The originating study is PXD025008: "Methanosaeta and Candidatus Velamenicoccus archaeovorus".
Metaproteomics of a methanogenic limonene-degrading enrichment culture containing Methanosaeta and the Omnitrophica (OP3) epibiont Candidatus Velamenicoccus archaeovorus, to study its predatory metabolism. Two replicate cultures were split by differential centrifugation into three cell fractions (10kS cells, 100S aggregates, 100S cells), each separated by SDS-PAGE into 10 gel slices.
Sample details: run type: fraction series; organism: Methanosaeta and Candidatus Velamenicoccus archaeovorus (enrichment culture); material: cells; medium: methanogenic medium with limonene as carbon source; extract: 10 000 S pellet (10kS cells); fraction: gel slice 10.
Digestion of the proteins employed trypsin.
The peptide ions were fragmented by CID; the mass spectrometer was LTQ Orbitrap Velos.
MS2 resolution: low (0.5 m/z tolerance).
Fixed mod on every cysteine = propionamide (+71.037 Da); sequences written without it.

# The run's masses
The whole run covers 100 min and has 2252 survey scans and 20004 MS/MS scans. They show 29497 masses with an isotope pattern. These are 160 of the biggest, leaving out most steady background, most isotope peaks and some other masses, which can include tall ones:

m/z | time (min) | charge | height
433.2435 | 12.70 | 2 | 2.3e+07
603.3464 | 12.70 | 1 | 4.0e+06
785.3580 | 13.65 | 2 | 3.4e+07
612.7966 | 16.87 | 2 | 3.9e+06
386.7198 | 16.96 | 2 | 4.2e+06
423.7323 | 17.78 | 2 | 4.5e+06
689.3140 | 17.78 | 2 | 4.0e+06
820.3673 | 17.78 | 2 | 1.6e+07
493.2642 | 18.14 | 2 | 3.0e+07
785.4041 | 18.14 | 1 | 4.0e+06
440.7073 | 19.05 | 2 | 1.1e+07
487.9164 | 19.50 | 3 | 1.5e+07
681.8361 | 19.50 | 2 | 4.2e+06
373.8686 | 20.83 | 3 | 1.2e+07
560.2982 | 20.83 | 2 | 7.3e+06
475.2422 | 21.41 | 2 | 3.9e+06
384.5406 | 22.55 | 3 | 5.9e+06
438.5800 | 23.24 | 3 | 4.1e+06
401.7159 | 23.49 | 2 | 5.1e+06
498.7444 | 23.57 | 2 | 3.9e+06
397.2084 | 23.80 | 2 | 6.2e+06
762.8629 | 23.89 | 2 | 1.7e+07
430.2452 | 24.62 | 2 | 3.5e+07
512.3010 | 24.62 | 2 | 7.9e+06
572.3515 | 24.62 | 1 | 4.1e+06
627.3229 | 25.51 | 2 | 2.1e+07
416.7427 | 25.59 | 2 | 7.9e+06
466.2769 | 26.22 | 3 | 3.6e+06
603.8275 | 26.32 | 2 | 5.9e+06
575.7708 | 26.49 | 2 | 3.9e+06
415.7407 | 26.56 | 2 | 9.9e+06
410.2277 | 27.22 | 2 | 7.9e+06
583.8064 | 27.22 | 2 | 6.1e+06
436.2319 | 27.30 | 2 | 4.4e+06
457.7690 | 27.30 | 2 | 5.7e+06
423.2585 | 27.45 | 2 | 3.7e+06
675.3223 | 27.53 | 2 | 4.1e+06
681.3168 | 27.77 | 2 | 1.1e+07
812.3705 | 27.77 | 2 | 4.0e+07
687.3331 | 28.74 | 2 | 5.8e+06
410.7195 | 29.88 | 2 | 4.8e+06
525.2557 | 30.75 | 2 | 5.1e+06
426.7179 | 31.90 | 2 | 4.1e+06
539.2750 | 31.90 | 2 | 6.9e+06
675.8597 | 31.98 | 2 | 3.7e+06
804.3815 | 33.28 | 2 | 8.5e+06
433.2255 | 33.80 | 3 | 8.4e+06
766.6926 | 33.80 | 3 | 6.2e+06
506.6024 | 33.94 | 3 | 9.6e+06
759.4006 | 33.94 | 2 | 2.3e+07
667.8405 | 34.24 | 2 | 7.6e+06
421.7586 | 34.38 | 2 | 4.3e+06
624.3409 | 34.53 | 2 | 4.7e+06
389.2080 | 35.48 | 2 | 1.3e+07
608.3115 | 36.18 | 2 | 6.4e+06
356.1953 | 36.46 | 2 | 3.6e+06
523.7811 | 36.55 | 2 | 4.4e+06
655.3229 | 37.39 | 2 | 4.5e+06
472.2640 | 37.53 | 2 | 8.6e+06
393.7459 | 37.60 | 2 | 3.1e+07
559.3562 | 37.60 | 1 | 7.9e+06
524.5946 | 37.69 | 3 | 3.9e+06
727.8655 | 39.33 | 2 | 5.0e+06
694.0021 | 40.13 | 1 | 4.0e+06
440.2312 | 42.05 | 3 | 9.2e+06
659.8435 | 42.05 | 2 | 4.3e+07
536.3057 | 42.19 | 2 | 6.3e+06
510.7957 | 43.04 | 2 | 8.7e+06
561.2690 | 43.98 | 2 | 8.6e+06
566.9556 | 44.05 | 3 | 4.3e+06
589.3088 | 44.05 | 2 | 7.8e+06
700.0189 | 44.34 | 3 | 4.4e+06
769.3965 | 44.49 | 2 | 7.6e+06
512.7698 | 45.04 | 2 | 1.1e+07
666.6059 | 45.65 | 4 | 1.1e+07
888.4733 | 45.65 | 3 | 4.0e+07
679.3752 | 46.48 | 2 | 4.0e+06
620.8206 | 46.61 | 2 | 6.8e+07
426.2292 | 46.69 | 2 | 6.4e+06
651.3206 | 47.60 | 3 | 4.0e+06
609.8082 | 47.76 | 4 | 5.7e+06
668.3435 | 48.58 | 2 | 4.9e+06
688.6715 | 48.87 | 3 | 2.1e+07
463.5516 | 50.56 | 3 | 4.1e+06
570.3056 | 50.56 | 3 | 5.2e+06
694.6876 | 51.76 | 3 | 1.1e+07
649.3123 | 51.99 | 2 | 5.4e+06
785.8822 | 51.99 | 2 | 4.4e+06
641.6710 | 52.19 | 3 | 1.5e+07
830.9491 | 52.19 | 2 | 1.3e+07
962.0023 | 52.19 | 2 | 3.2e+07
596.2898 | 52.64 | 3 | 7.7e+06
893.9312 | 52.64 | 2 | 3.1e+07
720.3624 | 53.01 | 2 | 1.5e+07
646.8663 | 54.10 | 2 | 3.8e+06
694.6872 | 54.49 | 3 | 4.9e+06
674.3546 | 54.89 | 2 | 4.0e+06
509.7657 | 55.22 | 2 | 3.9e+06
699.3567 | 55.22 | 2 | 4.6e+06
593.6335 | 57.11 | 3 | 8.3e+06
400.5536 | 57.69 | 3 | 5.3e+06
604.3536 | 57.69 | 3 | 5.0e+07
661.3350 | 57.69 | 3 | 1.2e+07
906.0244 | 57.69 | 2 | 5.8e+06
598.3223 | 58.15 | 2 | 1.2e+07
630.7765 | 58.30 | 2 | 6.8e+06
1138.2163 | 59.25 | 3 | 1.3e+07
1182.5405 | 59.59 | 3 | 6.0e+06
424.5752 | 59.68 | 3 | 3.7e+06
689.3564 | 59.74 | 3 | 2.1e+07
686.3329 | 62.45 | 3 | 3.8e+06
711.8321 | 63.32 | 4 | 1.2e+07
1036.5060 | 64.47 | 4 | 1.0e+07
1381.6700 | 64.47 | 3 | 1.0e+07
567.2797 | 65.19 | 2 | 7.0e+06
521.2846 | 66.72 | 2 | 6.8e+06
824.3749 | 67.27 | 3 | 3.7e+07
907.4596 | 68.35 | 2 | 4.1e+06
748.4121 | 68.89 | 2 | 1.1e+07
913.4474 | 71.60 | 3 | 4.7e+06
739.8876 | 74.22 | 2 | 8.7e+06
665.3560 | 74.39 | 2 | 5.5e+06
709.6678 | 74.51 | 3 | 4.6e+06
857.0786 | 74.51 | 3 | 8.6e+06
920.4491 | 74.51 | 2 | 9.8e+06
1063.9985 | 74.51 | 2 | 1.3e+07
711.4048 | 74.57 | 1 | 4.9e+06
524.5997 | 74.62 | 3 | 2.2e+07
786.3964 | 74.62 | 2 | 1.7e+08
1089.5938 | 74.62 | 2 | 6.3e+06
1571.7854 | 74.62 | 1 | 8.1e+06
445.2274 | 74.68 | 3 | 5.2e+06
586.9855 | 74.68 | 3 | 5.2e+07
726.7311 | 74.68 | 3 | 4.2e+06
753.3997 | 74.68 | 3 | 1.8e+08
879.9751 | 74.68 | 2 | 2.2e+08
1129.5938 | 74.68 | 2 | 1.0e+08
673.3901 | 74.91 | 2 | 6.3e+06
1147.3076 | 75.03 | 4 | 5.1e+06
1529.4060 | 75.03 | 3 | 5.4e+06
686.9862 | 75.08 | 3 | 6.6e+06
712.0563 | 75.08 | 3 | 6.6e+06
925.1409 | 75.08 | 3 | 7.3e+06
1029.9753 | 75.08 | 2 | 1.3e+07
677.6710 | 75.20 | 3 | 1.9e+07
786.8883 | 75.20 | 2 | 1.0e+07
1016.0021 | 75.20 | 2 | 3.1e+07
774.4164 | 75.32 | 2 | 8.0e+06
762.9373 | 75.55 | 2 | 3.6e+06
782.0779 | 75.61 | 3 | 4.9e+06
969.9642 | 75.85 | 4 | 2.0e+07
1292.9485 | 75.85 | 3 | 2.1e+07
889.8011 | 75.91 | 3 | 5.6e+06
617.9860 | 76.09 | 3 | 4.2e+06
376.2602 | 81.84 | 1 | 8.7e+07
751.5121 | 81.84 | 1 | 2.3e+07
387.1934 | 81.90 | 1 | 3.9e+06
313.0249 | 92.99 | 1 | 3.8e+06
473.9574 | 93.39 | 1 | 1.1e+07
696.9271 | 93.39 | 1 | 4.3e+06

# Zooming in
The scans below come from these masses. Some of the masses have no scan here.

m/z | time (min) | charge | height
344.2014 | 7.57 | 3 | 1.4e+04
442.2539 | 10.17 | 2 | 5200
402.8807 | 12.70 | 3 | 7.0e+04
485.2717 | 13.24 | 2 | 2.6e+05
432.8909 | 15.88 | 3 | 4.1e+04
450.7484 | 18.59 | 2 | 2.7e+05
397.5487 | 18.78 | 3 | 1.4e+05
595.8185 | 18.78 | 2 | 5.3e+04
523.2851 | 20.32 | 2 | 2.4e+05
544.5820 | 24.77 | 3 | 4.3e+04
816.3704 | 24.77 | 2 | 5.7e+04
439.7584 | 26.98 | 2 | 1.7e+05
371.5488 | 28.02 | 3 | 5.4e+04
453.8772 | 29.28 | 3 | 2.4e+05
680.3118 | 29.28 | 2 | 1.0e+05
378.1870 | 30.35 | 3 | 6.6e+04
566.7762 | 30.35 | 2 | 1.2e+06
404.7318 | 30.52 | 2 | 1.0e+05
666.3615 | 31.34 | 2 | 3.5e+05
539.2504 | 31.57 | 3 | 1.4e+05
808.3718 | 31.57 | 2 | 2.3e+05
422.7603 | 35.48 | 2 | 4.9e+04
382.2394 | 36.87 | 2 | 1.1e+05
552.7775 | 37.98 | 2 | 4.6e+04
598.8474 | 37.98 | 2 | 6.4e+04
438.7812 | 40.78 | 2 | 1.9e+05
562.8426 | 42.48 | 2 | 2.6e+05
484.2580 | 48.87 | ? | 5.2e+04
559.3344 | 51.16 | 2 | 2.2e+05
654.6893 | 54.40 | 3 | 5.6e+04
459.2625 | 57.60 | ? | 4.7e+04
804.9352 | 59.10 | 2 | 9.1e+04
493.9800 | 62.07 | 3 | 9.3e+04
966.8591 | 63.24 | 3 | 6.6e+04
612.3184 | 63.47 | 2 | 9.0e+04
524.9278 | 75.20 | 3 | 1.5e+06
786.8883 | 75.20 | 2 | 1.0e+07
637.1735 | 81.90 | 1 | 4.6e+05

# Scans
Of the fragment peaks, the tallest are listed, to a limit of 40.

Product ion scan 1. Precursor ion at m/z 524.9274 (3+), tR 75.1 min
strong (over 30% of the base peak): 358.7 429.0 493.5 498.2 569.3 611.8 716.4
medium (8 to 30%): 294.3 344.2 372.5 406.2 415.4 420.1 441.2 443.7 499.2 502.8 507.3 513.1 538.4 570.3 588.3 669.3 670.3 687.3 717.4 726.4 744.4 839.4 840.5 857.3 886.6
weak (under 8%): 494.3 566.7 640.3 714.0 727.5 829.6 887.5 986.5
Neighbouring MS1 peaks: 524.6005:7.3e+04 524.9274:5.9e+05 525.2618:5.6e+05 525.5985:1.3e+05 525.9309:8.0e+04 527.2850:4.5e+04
Candidates, best first:
1) ESNN(deam)AAVGIFAGFFK (50%)
2) ESN(deam)NAAVGIFAGFFK (45%)
The fragments leave the site open.
Explained peaks (best match): 294.3: y(2), 344.2: b(7) 2+, 358.7: y(6) 2+, 372.5: b(8) 2+, 415.4: y(7) 2+, 429.0: b(9) 2+, 441.2: y(3), 443.7: y(8) 2+, 493.5: y(9) 2+, 498.2: y(4), 502.8: b(10) 2+, 538.4: b(11) 2+, 566.7: b(12) 2+, 569.3: y(5), 570.3: y(5) isotope, 588.3: b(6), 640.3: b(13) 2+, 669.3: b(7)-H2O, 687.3: b(7), 716.4: y(6), 717.4: y(6) isotope, 726.4: b(8)-H2O, 727.5: b(8)-H2O isotope, 744.4: b(8), 829.6: y(7), 839.4: b(9)-H2O, 840.5: b(9)-H2O isotope, 857.3: b(9), 886.6: y(8), 887.5: y(8) isotope, 986.5: b(10)-H2O

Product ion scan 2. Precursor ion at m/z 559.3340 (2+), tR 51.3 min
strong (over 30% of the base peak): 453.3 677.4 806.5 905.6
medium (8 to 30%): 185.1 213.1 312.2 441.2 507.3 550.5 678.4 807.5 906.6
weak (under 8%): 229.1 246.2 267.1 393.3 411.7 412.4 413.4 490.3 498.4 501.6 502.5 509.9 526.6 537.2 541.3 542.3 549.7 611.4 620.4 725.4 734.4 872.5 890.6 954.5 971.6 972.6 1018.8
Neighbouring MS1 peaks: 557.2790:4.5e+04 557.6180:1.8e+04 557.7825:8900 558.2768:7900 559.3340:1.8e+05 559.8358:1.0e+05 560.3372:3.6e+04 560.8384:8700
Candidates, best first:
1) VLVEGINFVK (99%)
Explained peaks: 185.1: a(2), 213.1: b(2), 229.1: y(2)-NH3, 246.2: y(2), 312.2: b(3), 393.3: y(3), 413.4: a(4), 441.2: b(4), 453.3: y(8) 2+, 490.3: y(4)-NH3, 498.4: b(5), 507.3: y(4), 509.9: y(9) 2+, 550.5: parent-H2O 2+, 611.4: b(6), 620.4: y(5), 677.4: y(6), 678.4: y(6) isotope, 725.4: b(7), 806.5: y(7), 807.5: y(7) isotope, 872.5: b(8), 905.6: y(8), 906.6: y(8) isotope, 954.5: b(9)-NH3, 971.6: b(9), 972.6: b(9) isotope, 1018.8: y(9)

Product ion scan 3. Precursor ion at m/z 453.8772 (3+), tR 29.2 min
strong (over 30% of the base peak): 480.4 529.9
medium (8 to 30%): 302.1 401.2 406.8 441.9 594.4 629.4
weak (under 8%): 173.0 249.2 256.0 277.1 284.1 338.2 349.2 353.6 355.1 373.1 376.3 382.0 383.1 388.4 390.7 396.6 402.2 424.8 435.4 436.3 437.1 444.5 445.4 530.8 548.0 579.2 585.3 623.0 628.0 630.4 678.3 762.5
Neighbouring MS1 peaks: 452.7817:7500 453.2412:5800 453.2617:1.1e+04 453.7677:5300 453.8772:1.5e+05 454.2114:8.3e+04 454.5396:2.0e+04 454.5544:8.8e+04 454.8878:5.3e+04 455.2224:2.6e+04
Candidates, best first:
1) DGEVFDSSGYKR (99%)
Explained peaks: 173.0: b(2), 284.1: b(3)-H2O, 302.1: b(3), 349.2: y(6) 2+, 383.1: b(4)-H2O, 401.2: b(4), 402.2: b(4) isotope, 406.8: y(7) 2+, 480.4: y(8) 2+, 529.9: y(9) 2+, 548.0: b(5), 594.4: y(10) 2+

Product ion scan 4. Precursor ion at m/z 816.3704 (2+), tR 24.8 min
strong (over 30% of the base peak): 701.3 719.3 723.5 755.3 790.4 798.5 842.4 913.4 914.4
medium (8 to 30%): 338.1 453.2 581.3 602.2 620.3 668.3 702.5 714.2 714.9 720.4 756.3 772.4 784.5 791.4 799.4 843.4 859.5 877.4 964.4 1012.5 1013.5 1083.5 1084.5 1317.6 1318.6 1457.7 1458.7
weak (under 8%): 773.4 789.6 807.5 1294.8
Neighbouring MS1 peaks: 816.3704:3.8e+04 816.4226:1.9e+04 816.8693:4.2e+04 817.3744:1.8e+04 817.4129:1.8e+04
Candidates, best first:
1) SVQSM(ox)AVASSSQDYR (99%)
Explained peaks: 338.1: y(2), 453.2: y(3), 581.3: y(4), 602.2: b(6)-H2O, 620.3: b(6), 668.3: y(5), 701.3: b(7)-H2O, 702.5: b(7)-H2O isotope, 719.3: b(7), 720.4: b(7) isotope, 723.5: y(13) 2+, 755.3: y(6), 756.3: y(6) isotope, 772.4: b(8)-H2O, 790.4: b(8), 791.4: b(8) isotope, 807.5: parent-H2O 2+, 842.4: y(7), 843.4: y(7) isotope, 859.5: b(9)-H2O, 877.4: b(9), 913.4: y(8), 914.4: y(8) isotope, 964.4: b(10), 1012.5: y(9), 1013.5: y(9) isotope, 1083.5: y(10), 1084.5: y(10) isotope, 1294.8: b(13), 1317.6: y(12), 1318.6: y(12) isotope, 1457.7: b(14), 1458.7: b(14) isotope

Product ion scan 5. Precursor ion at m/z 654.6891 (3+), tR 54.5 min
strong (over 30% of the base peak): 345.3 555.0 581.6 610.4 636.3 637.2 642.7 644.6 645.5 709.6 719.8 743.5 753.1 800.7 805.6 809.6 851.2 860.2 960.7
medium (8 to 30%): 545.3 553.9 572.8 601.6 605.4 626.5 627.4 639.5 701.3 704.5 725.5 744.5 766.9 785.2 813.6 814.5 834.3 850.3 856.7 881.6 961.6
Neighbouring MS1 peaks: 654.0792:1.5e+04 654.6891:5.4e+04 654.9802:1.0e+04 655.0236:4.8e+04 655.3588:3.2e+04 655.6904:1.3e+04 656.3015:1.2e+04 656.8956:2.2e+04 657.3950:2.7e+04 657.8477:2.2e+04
Candidates, best first:
1) SKNFQVGDTELVVSLTPK (99%)
Explained peaks: 345.3: y(3), 545.3: y(5), 553.9: b(10) 2+, 601.6: y(11) 2+ or b(11)-H2O 2+, 605.4: b(5), 610.4: b(11) 2+, 626.5: y(6)-H2O, 644.6: y(6), 704.5: b(6), 709.6: b(13) 2+, 725.5: y(7)-H2O, 743.5: y(7), 744.5: y(7) isotope, 753.1: b(14) 2+, 809.6: b(15) 2+, 856.7: y(8), 860.2: b(16) 2+

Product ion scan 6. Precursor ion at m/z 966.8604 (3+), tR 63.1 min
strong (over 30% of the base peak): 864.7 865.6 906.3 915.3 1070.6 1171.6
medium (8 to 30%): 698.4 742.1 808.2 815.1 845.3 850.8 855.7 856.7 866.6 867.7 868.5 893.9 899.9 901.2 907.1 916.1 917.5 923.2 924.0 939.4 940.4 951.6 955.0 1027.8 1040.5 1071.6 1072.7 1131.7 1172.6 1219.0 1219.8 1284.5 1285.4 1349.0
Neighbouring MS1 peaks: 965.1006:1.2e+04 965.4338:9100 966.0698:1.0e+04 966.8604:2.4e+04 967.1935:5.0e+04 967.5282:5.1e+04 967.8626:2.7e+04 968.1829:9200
Candidates, best first:
1) RIVTEVPGVVSVTYNITPKPPSTMEAI (90%)
Explained peaks: 698.4: b(6), 742.1: b(14)-H2O 2+, 808.2: b(15) 2+, 845.3: y(8), 855.7: b(16)-H2O 2+, 864.7: b(16) 2+, 906.3: b(17)-H2O 2+, 915.3: b(17) 2+, 951.6: b(9), 1027.8: b(19) 2+, 1070.6: y(10), 1071.6: y(10) isotope, 1171.6: y(11), 1172.6: y(11) isotope, 1219.0: b(23) 2+, 1284.5: y(12) or b(24) 2+, 1349.0: b(25) 2+

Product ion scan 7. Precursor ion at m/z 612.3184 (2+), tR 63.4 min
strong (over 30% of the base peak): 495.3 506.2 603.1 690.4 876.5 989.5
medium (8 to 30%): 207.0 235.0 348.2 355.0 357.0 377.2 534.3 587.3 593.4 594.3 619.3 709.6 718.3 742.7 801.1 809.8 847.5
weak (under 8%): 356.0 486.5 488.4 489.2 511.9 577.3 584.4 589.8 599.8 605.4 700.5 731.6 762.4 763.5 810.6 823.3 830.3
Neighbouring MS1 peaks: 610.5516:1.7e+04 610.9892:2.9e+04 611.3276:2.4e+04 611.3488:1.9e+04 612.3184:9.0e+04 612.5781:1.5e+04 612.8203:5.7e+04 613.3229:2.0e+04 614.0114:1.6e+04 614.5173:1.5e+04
Candidates, best first:
1) SFLWALETEK (99%)
Explained peaks: 207.0: a(2), 235.0: b(2), 348.2: b(3), 377.2: y(3), 489.2: y(4)-NH3, 495.3: y(8) 2+, 506.2: y(4), 534.3: b(4), 577.3: a(5), 587.3: b(5)-H2O, 603.1: parent-H2O 2+, 605.4: b(5), 619.3: y(5), 690.4: y(6), 700.5: b(6)-H2O, 718.3: b(6), 847.5: b(7), 876.5: y(7), 989.5: y(8)

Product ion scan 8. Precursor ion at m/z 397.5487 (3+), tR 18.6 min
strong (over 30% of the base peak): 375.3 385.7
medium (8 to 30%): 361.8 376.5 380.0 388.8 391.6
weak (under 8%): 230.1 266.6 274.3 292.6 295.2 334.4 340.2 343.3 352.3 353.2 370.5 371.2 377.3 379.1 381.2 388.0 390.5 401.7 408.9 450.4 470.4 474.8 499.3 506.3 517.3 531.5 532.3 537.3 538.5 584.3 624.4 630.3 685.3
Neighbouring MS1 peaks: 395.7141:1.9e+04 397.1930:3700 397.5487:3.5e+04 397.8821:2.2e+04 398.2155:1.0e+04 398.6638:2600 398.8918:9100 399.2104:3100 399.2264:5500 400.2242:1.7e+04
Candidates, best first:
1) VRDVNTMTVR (99%)
Explained peaks: 274.3: y(2), 371.2: b(3), 375.3: y(3), 391.6: parent-H2O 3+, 470.4: b(4), 506.3: y(4), 584.3: b(5), 685.3: b(6)

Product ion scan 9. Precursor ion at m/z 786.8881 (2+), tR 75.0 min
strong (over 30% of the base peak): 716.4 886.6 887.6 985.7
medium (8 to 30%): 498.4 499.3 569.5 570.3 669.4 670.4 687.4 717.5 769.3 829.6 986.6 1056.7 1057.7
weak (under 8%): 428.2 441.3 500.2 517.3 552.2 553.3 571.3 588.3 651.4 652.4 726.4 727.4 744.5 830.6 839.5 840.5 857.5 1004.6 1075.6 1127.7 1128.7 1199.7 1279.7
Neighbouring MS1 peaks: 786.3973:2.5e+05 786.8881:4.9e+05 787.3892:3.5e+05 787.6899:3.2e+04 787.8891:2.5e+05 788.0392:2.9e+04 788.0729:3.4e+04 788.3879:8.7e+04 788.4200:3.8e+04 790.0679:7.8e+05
Candidates, best first:
1) ESN(deam)NAAVGIFAGFFK (60%)
2) ESNN(deam)AAVGIFAGFFK (35%)
The fragments leave the site open.
Explained peaks (best match): 428.2: b(4)-H2O, 441.3: y(3), 498.4: y(4), 499.3: b(5)-H2O, 517.3: b(5), 569.5: y(5), 570.3: b(6)-H2O, 588.3: b(6), 669.4: b(7)-H2O, 670.4: b(7)-NH3, 687.4: b(7), 716.4: y(6), 717.5: y(6) isotope, 726.4: b(8)-H2O, 744.5: b(8), 829.6: y(7), 830.6: y(7) isotope, 839.5: b(9)-H2O, 857.5: b(9), 886.6: y(8), 887.6: y(8) isotope, 985.7: y(9), 986.6: y(9) isotope, 1004.6: b(10), 1056.7: y(10), 1057.7: y(10) isotope, 1075.6: b(11), 1127.7: y(11), 1128.7: y(11) isotope, 1279.7: b(13)

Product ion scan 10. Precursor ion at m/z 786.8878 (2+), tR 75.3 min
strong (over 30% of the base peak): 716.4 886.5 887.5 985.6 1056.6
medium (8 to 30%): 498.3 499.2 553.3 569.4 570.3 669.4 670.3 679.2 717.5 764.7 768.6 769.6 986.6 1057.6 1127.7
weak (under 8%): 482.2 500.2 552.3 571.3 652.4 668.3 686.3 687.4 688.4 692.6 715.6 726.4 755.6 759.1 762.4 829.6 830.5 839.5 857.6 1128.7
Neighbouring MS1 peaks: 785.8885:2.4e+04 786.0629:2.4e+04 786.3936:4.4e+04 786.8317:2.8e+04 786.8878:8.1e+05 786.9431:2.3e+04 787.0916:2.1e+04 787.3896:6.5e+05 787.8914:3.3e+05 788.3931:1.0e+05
Candidates, best first:
1) ESN(deam)NAAVGIFAGFFK (60%)
2) ESNN(deam)AAVGIFAGFFK (35%)
The fragments leave the site open.
Explained peaks (best match): 498.3: y(4), 499.2: b(5)-H2O, 552.3: y(5)-NH3, 569.4: y(5), 570.3: b(6)-H2O, 669.4: b(7)-H2O, 679.2: y(13) 2+, 687.4: b(7), 688.4: b(7) isotope, 716.4: y(6), 717.5: y(6) isotope, 726.4: b(8)-H2O, 829.6: y(7), 830.5: y(7) isotope, 839.5: b(9)-H2O, 857.6: b(9), 886.5: y(8), 887.5: y(8) isotope, 985.6: y(9), 986.6: y(9) isotope, 1056.6: y(10), 1057.6: y(10) isotope, 1127.7: y(11), 1128.7: y(11) isotope

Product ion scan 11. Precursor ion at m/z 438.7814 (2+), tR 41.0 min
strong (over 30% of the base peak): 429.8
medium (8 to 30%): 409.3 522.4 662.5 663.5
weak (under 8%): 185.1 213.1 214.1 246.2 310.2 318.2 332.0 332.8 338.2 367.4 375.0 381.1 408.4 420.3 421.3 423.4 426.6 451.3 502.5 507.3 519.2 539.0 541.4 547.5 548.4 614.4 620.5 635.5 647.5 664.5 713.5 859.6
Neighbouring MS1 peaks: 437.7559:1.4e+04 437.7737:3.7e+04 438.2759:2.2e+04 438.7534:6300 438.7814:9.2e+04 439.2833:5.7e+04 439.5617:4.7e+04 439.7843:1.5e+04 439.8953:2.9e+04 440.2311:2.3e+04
Candidates, best first:
1) QLILYVK (95%)
Explained peaks: 246.2: y(2), 338.2: b(3)-NH3, 409.3: y(3), 429.8: parent-H2O 2+, 451.3: b(4)-NH3, 522.4: y(4), 614.4: b(5)-NH3, 635.5: y(5)

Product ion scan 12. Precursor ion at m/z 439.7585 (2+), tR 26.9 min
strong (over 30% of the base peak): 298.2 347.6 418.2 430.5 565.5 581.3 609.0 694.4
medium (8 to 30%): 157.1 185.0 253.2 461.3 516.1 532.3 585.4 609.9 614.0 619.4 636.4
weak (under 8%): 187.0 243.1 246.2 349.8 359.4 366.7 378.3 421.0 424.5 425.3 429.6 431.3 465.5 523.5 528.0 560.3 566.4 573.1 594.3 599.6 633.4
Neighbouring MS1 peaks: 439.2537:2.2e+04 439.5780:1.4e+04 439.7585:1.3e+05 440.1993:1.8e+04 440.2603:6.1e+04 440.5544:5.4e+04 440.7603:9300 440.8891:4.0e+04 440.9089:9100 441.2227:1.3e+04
Candidates, best first:
1) ALIYATAR (99%)
Explained peaks: 157.1: a(2) or y(1)-H2O, 185.0: b(2), 246.2: y(2), 298.2: b(3), 347.6: y(6) 2+, 418.2: y(4), 430.5: parent-H2O 2+, 461.3: b(4), 532.3: b(5), 581.3: y(5), 633.4: b(6), 694.4: y(6)

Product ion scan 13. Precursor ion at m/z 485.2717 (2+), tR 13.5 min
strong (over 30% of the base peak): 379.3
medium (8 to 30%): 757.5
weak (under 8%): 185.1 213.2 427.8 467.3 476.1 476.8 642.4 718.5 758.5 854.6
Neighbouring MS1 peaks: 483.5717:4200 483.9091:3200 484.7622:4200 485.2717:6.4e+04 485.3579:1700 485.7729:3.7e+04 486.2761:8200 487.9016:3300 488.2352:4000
Candidates, best first:
1) IVPGGSSQKP (60%)
Explained peaks: 185.1: a(2), 213.2: b(2), 379.3: y(8) 2+, 642.4: y(7)-H2O, 757.5: y(8), 758.5: y(8) isotope, 854.6: b(9)

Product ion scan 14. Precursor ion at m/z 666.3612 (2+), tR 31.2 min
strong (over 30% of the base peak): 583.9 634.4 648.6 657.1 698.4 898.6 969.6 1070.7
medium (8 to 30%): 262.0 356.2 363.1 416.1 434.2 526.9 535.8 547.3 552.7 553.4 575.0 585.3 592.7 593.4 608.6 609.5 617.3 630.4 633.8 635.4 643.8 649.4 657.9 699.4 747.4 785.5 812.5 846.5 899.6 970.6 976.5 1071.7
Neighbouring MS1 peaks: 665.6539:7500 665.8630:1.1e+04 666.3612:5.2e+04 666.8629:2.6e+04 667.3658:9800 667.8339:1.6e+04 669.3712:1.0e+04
Candidates, best first:
1) KAGVTQISIATNE (99%)
Explained peaks: 262.0: y(2), 356.2: b(4), 363.1: y(3), 416.1: y(4)-H2O, 434.2: y(4), 535.8: b(11) 2+, 547.3: y(5), 585.3: b(6), 617.3: y(6)-NH3, 634.4: y(6), 635.4: y(6) isotope, 657.1: parent-H2O 2+, 698.4: b(7), 699.4: b(7) isotope, 747.4: y(7), 785.5: b(8), 898.6: b(9), 899.6: b(9) isotope, 969.6: b(10), 970.6: b(10) isotope, 976.5: y(9), 1070.7: b(11), 1071.7: b(11) isotope

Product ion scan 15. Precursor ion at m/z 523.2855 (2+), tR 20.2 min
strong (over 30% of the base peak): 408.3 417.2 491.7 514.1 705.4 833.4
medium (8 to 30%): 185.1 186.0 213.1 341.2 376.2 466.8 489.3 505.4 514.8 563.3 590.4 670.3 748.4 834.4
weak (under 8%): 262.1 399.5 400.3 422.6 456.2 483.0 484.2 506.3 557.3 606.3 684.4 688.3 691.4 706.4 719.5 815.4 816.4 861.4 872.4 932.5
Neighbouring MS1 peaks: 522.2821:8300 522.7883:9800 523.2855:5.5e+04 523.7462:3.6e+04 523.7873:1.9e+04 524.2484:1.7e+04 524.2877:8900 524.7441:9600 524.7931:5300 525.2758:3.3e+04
Candidates, best first:
1) IVQDTLNSR (99%)
Explained peaks: 185.1: a(2), 213.1: b(2), 262.1: y(2), 341.2: b(3), 376.2: y(3), 408.3: y(7)-H2O 2+, 417.2: y(7) 2+, 456.2: b(4), 466.8: y(8) 2+, 489.3: y(4), 514.1: parent-H2O 2+, 557.3: b(5), 590.4: y(5), 670.3: b(6), 688.3: y(6)-NH3, 705.4: y(6), 706.4: y(6) isotope, 815.4: y(7)-H2O, 816.4: y(7)-NH3, 833.4: y(7), 834.4: y(7) isotope, 932.5: y(8)

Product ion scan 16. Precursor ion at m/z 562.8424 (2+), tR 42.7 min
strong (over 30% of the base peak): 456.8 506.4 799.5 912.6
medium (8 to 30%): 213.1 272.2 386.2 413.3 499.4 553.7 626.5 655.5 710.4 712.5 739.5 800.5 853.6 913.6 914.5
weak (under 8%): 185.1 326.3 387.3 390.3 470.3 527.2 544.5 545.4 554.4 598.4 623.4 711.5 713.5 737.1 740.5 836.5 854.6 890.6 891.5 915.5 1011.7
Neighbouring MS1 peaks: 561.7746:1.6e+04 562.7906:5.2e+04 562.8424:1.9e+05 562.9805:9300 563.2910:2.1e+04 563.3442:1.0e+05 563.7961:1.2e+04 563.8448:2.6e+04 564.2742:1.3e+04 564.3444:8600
Candidates, best first:
1) LVISGGVLNPR (99%)
Explained peaks: 213.1: b(2), 272.2: y(2), 326.3: b(3), 386.2: y(3), 387.3: y(3) isotope, 413.3: b(4), 456.8: y(9) 2+, 470.3: b(5), 499.4: y(4), 506.4: y(10) 2+, 527.2: b(6), 553.7: parent-H2O 2+, 626.5: b(7), 655.5: y(6), 712.5: y(7), 713.5: y(7) isotope, 739.5: b(8), 740.5: b(8) isotope, 799.5: y(8), 800.5: y(8) isotope, 836.5: b(9)-NH3, 853.6: b(9), 854.6: b(9) isotope, 912.6: y(9), 913.6: y(9) isotope, 1011.7: y(10)

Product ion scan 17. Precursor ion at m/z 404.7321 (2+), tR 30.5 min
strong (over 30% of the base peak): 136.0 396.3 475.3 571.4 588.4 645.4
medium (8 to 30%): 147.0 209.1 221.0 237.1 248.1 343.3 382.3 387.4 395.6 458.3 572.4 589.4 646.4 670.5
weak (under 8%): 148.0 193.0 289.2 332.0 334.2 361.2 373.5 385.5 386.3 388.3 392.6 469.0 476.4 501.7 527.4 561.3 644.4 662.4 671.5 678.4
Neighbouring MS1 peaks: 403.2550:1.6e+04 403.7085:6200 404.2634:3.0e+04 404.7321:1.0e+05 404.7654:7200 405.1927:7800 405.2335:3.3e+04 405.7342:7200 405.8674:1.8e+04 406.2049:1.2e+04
Candidates, best first:
1) YGINLTK (99%)
Explained peaks: 147.0: y(1), 193.0: a(2), 221.0: b(2), 248.1: y(2), 334.2: b(3), 343.3: y(3)-H2O, 361.2: y(3), 395.6: parent-H2O 2+, 458.3: y(4)-NH3, 475.3: y(4), 476.4: y(4) isotope, 561.3: b(5), 588.4: y(5), 589.4: y(5) isotope, 644.4: b(6)-H2O, 645.4: y(6), 646.4: y(6) isotope, 662.4: b(6)

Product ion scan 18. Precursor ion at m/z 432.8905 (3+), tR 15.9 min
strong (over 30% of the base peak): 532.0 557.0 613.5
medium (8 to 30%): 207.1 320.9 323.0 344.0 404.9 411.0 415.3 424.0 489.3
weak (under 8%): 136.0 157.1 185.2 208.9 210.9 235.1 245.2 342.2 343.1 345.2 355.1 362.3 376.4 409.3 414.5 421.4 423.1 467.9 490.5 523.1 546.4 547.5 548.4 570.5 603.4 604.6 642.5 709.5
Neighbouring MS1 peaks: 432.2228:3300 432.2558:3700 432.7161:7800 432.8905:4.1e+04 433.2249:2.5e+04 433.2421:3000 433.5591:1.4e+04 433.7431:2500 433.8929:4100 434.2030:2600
Candidates, best first:
1) AYKPQYGPGTSK (99%)
Explained peaks: 136.0: Y immonium, 207.1: a(2), 235.1: b(2), 376.4: b(6) 2+, 404.9: b(7) 2+, 467.9: y(9) 2+, 489.3: y(5), 490.5: y(5) isotope, 532.0: y(10) 2+, 546.4: y(6), 613.5: y(11) 2+, 709.5: y(7)

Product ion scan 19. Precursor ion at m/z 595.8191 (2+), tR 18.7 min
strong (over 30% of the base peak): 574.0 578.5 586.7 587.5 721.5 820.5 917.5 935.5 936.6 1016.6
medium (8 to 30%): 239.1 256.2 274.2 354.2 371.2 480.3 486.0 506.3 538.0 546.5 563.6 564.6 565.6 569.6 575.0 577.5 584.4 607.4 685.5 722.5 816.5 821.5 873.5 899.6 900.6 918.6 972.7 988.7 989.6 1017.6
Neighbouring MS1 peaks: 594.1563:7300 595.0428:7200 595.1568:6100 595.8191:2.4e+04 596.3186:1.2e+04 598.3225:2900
Same neutral mass as scan 8, at another charge and at about the same time. Recurring here: that scan's b(3), b(5), b(6), y(2) and y(4).
Candidates, best first:
1) VRDVNTMTVR (99%)
Explained peaks: 256.2: b(2), 274.2: y(2), 354.2: b(3)-NH3, 371.2: b(3), 506.3: y(4), 546.5: y(9) 2+, 584.4: b(5), 586.7: parent-H2O 2+, 607.4: y(5), 685.5: b(6), 721.5: y(6), 722.5: y(6) isotope, 816.5: b(7), 820.5: y(7), 821.5: y(7) isotope, 899.6: b(8)-H2O, 917.5: b(8), 918.6: b(8) isotope, 935.5: y(8), 936.6: y(8) isotope, 1016.6: b(9), 1017.6: b(9) isotope

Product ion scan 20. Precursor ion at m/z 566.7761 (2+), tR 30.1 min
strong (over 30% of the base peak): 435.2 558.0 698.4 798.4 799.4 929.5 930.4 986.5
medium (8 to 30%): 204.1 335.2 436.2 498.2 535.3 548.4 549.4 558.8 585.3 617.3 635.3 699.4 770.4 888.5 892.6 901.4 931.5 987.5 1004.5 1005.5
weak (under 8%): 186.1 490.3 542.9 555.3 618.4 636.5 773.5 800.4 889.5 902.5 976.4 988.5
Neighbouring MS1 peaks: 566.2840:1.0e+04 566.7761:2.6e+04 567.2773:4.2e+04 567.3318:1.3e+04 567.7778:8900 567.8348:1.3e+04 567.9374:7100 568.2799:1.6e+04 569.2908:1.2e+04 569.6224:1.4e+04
Candidates, best first:
1) RYDISYMGK (99%)
Explained peaks: 186.1: y(2)-H2O, 204.1: y(2), 335.2: y(3), 435.2: b(3), 436.2: b(3) isotope, 498.2: y(4), 548.4: b(4), 558.0: parent-H2O 2+, 585.3: y(5), 617.3: b(5)-H2O, 635.3: b(5), 636.5: b(5) isotope, 698.4: y(6), 699.4: y(6) isotope, 770.4: a(6), 798.4: b(6), 799.4: b(6) isotope, 901.4: a(7), 929.5: b(7), 930.4: b(7) isotope, 976.4: y(8), 986.5: b(8), 987.5: b(8) isotope

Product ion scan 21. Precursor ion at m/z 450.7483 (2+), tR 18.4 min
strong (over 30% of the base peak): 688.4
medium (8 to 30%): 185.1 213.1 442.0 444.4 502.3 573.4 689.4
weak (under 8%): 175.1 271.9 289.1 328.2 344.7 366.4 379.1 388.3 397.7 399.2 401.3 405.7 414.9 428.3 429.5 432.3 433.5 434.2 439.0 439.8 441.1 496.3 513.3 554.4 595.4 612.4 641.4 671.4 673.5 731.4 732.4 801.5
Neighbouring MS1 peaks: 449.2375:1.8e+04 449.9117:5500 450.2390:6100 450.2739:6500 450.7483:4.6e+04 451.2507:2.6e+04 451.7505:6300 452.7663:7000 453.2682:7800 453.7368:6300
Candidates, best first:
1) VLDANVNR (99%)
Explained peaks: 175.1: y(1), 185.1: a(2), 213.1: b(2), 289.1: y(2), 328.2: b(3), 344.7: y(6) 2+, 388.3: y(3), 399.2: b(4), 401.3: y(7) 2+, 442.0: parent-H2O 2+, 496.3: b(5)-NH3, 502.3: y(4), 513.3: b(5), 573.4: y(5), 595.4: b(6)-NH3, 612.4: b(6), 688.4: y(6), 689.4: y(6) isotope, 801.5: y(7)

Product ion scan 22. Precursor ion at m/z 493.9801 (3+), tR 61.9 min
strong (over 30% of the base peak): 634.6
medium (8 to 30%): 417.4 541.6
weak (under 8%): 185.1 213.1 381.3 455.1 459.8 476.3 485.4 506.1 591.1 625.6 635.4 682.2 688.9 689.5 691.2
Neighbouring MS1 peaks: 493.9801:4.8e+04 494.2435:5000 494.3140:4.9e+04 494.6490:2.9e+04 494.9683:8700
Candidates, best first:
1) VLSVAPLLAEAIKR (90%)
Explained peaks: 185.1: a(2), 213.1: b(2), 417.4: y(12)-H2O 3+, 506.1: y(9) 2+, 541.6: y(10) 2+, 591.1: y(11) 2+, 625.6: y(12)-H2O 2+, 634.6: y(12) 2+, 691.2: y(13) 2+

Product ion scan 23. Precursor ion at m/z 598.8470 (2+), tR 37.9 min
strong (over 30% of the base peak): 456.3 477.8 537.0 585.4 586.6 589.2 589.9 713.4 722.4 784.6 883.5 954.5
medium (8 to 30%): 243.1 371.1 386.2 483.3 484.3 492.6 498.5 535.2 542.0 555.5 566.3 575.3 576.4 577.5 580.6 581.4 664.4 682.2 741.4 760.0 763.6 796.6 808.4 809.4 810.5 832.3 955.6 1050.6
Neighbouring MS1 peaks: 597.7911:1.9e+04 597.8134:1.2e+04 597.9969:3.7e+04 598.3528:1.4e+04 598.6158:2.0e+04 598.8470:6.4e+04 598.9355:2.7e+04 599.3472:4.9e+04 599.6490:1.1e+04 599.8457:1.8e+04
Candidates, best first:
1) IEAGIQEPVLK (99%)
Explained peaks: 243.1: b(2), 371.1: b(4), 456.3: y(4), 477.8: y(9) 2+, 484.3: b(5), 585.4: y(5), 589.9: parent-H2O 2+, 713.4: y(6), 741.4: b(7), 810.5: a(8), 883.5: y(8), 954.5: y(9), 955.6: y(9) isotope, 1050.6: b(10)

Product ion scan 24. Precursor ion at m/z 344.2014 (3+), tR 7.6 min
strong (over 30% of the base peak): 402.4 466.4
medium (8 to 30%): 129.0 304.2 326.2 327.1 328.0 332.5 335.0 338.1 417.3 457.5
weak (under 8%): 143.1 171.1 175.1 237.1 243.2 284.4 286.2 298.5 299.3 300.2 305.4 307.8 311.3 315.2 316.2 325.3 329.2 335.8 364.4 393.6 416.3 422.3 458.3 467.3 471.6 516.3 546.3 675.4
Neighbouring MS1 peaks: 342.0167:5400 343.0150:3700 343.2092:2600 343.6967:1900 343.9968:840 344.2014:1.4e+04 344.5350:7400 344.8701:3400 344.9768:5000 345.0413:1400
Candidates, best first:
1) VKKEEIER (99%)
Explained peaks: 175.1: y(1), 304.2: y(2), 307.8: b(5) 2+, 364.4: b(6) 2+, 402.4: y(6) 2+, 417.3: y(3), 457.5: y(7)-H2O 2+, 466.4: y(7) 2+, 546.3: y(4), 675.4: y(5)

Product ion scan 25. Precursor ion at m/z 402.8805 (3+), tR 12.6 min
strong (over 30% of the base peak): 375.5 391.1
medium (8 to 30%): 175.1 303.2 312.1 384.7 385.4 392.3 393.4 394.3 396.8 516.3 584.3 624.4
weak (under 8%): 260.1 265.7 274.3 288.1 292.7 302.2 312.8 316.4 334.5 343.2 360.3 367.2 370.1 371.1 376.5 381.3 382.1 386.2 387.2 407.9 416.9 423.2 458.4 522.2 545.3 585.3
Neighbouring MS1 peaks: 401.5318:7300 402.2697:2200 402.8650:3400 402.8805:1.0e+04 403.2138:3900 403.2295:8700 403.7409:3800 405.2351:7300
Relative to scan 8, this peptide measures about 16.00 Da heavier. The peaks in common include that scan's b(5), y(2) and y(3). Shifted by that mass: that scan's y(4) to 522.2.
Candidates, best first:
1) VRDVNTM(ox)TVR (99%)
Explained peaks: 175.1: y(1), 274.3: y(2), 292.7: b(5) 2+, 303.2: y(5)-H2O 2+, 312.1: y(5) 2+, 375.5: y(3), 376.5: y(3) isotope, 396.8: parent-H2O 3+, 522.2: y(4), 584.3: b(5), 585.3: b(5) isotope

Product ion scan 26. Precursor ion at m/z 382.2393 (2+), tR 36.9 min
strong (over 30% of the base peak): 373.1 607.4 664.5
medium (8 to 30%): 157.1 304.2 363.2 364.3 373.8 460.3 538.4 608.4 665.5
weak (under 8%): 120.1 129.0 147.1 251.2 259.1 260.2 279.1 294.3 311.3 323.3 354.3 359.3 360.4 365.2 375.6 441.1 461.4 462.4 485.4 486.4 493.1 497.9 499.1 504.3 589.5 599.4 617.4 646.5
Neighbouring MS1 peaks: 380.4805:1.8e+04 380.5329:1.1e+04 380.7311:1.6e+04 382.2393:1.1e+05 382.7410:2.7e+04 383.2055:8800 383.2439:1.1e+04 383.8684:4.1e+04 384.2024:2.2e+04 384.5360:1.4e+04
Candidates, best first:
1) VGFTVLK (99%)
Explained peaks: 120.1: F immonium, 147.1: y(1), 157.1: b(2), 260.2: y(2), 304.2: b(3), 359.3: y(3), 373.1: parent-H2O 2+, 460.3: y(4), 461.4: y(4) isotope, 504.3: b(5), 599.4: b(6)-H2O, 607.4: y(5), 608.4: y(5) isotope, 617.4: b(6), 646.5: y(6)-H2O, 664.5: y(6), 665.5: y(6) isotope

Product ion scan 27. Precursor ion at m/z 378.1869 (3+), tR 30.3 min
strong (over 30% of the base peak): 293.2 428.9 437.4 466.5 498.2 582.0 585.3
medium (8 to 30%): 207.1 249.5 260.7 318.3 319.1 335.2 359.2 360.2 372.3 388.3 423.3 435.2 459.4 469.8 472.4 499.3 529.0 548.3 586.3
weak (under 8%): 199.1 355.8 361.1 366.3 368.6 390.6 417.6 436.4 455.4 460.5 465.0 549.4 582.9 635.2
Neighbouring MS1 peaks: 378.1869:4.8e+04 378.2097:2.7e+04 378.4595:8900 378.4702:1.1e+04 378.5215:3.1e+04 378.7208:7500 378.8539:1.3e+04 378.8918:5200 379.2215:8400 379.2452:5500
Same neutral mass as scan 20, in a different charge state and at about the same time. Shared peaks include scan 20's b(3), b(4), b(5), y(3), y(4) and y(5).
Candidates, best first:
1) RYDISYMGK (98%)
Explained peaks: 249.5: y(4) 2+, 293.2: y(5) 2+, 318.3: b(5) 2+ or y(3)-NH3, 335.2: y(3), 372.3: parent-H2O 3+, 435.2: b(3), 436.4: b(3) isotope, 498.2: y(4), 499.3: y(4) isotope, 548.3: b(4), 549.4: b(4) isotope, 585.3: y(5), 586.3: y(5) isotope, 635.2: b(5)

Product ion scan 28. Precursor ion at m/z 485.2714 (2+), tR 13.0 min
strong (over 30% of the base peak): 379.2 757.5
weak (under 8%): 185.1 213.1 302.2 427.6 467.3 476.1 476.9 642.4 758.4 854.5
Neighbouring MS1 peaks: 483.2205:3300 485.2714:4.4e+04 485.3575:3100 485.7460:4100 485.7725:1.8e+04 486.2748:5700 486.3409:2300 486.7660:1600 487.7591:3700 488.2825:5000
Candidates, best first:
1) IVPGGSSQKP (85%)
Explained peaks: 185.1: a(2), 213.1: b(2), 379.2: y(8) 2+, 476.1: parent-H2O 2+, 642.4: y(7)-H2O, 757.5: y(8), 758.4: y(8) isotope, 854.5: b(9)

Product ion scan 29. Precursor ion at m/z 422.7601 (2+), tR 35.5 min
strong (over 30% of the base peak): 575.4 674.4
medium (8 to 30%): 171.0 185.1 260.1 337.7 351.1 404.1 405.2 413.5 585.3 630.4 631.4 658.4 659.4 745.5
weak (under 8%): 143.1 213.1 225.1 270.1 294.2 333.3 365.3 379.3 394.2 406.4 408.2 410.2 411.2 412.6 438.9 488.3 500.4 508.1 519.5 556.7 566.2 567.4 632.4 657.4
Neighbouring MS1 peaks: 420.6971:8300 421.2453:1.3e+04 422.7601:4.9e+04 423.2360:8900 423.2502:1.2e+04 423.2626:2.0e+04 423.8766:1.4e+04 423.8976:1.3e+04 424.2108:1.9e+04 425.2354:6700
Candidates, best first:
1) VAVSIDIK (85%)
Explained peaks: 143.1: a(2), 171.0: b(2), 260.1: y(2), 270.1: b(3), 337.7: y(6) 2+, 413.5: parent-H2O 2+, 488.3: y(4), 575.4: y(5), 585.3: b(6), 657.4: y(6)-NH3, 674.4: y(6), 745.5: y(7)

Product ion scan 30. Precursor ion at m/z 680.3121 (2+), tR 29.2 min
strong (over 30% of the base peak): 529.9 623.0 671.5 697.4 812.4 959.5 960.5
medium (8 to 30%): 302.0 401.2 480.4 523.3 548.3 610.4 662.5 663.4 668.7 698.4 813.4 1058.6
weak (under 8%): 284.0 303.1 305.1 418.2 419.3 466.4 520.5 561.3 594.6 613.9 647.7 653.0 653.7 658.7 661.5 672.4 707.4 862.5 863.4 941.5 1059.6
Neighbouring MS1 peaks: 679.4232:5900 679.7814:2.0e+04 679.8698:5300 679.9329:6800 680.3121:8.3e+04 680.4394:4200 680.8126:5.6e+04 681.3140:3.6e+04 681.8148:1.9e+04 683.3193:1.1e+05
Same neutral mass as scan 3, at another charge and at about the same time. Recurring here: that scan's b(3), b(4), b(5), y(8) 2+, y(9) 2+ and y(10) 2+.
Candidates, best first:
1) DGEVFDSSGYKR (99%)
Explained peaks: 284.0: b(3)-H2O, 302.0: b(3), 401.2: b(4), 466.4: y(3), 480.4: y(8) 2+, 523.3: y(4), 529.9: y(9) 2+, 548.3: b(5), 594.6: y(10) 2+, 610.4: y(5), 613.9: y(11)-H2O 2+, 623.0: y(11) 2+, 671.5: parent-H2O 2+, 697.4: y(6), 698.4: y(6) isotope, 812.4: y(7), 813.4: y(7) isotope, 941.5: y(8)-H2O, 959.5: y(8), 960.5: y(8) isotope, 1058.6: y(9), 1059.6: y(9) isotope

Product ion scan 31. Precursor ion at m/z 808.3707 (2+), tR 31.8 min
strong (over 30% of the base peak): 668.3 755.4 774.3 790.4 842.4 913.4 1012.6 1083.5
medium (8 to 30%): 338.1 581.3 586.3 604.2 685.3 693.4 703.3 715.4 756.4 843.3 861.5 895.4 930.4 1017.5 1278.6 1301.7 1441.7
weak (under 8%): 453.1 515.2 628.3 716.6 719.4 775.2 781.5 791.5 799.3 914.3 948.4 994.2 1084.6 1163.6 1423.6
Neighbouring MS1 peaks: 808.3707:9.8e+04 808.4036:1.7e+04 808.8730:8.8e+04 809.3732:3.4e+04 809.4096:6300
Compared with scan 4, this peptide measures about 16.00 Da lighter. Recurring here: that scan's y(3), y(4), y(5), y(6), y(7), y(8), y(9) and y(10). Shifted by that mass: scan 4's b(6) to 604.2, b(7) to 703.3, b(8) to 774.3, b(9) to 861.5, b(10) to 948.4.
Candidates, best first:
1) SVQSMAVASSSQDYR (99%)
Explained peaks: 338.1: y(2), 453.1: y(3), 515.2: b(5)-H2O, 581.3: y(4), 586.3: b(6)-H2O, 604.2: b(6), 668.3: y(5), 685.3: b(7)-H2O, 703.3: b(7), 715.4: y(13) 2+, 755.4: y(6), 774.3: b(8), 775.2: b(8) isotope, 799.3: parent-H2O 2+, 842.4: y(7), 861.5: b(9), 895.4: y(8)-H2O, 913.4: y(8), 914.3: y(8) isotope, 930.4: b(10)-H2O, 948.4: b(10), 1012.6: y(9), 1017.5: b(11)-H2O, 1083.5: y(10), 1084.6: y(10) isotope, 1163.6: b(12), 1278.6: b(13), 1301.7: y(12), 1423.6: b(14)-H2O, 1441.7: b(14)

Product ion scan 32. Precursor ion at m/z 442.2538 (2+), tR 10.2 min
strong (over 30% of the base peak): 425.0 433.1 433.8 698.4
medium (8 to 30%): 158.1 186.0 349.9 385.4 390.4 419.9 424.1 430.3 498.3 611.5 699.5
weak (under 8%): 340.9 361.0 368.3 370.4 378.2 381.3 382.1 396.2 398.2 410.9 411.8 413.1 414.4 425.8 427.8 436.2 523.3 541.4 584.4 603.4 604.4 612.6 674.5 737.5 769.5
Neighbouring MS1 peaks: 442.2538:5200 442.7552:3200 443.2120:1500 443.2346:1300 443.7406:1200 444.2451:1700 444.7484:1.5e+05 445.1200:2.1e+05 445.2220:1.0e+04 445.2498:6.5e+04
Candidates, best first:
1) NASIHTIK (99%)
Explained peaks: 158.1: a(2), 186.0: b(2), 349.9: y(6) 2+, 368.3: b(4)-H2O, 385.4: y(7) 2+, 433.1: parent-H2O 2+, 498.3: y(4), 523.3: b(5), 611.5: y(5), 612.6: y(5) isotope, 698.4: y(6), 699.5: y(6) isotope, 737.5: b(7), 769.5: y(7)

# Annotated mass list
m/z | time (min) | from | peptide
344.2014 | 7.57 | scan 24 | VKKEEIER
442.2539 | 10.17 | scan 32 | NASIHTIK
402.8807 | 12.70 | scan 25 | VRDVNTM(ox)TVR
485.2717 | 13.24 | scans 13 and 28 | IVPGGSSQKP
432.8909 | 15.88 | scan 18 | AYKPQYGPGTSK
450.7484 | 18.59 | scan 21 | VLDANVNR
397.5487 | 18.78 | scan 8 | VRDVNTMTVR
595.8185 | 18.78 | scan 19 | VRDVNTMTVR
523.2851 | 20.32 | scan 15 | IVQDTLNSR
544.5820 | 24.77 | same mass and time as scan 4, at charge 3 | SVQSM(ox)AVASSSQDYR
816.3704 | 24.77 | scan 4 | SVQSM(ox)AVASSSQDYR
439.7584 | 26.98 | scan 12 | ALIYATAR
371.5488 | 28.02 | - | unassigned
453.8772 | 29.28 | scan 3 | DGEVFDSSGYKR
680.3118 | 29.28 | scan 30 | DGEVFDSSGYKR
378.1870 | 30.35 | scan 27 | RYDISYMGK
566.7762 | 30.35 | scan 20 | RYDISYMGK
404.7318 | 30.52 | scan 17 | YGINLTK
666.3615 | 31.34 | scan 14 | KAGVTQISIATNE
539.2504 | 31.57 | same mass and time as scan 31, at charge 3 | SVQSMAVASSSQDYR
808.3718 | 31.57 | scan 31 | SVQSMAVASSSQDYR
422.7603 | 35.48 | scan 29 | VAVSIDIK
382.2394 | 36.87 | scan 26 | VGFTVLK
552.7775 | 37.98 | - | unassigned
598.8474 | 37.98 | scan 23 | IEAGIQEPVLK
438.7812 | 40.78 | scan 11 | QLILYVK
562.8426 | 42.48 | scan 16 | LVISGGVLNPR
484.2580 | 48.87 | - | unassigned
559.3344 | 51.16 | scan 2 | VLVEGINFVK
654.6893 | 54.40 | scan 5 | SKNFQVGDTELVVSLTPK
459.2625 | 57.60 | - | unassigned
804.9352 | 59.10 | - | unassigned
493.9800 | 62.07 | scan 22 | VLSVAPLLAEAIKR
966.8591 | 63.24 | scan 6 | RIVTEVPGVVSVTYNITPKPPSTMEAI
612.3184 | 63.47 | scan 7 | SFLWALETEK
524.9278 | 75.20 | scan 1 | ESNN(deam)AAVGIFAGFFK (site uncertain)
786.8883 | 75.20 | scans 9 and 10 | ESN(deam)NAAVGIFAGFFK (site uncertain)
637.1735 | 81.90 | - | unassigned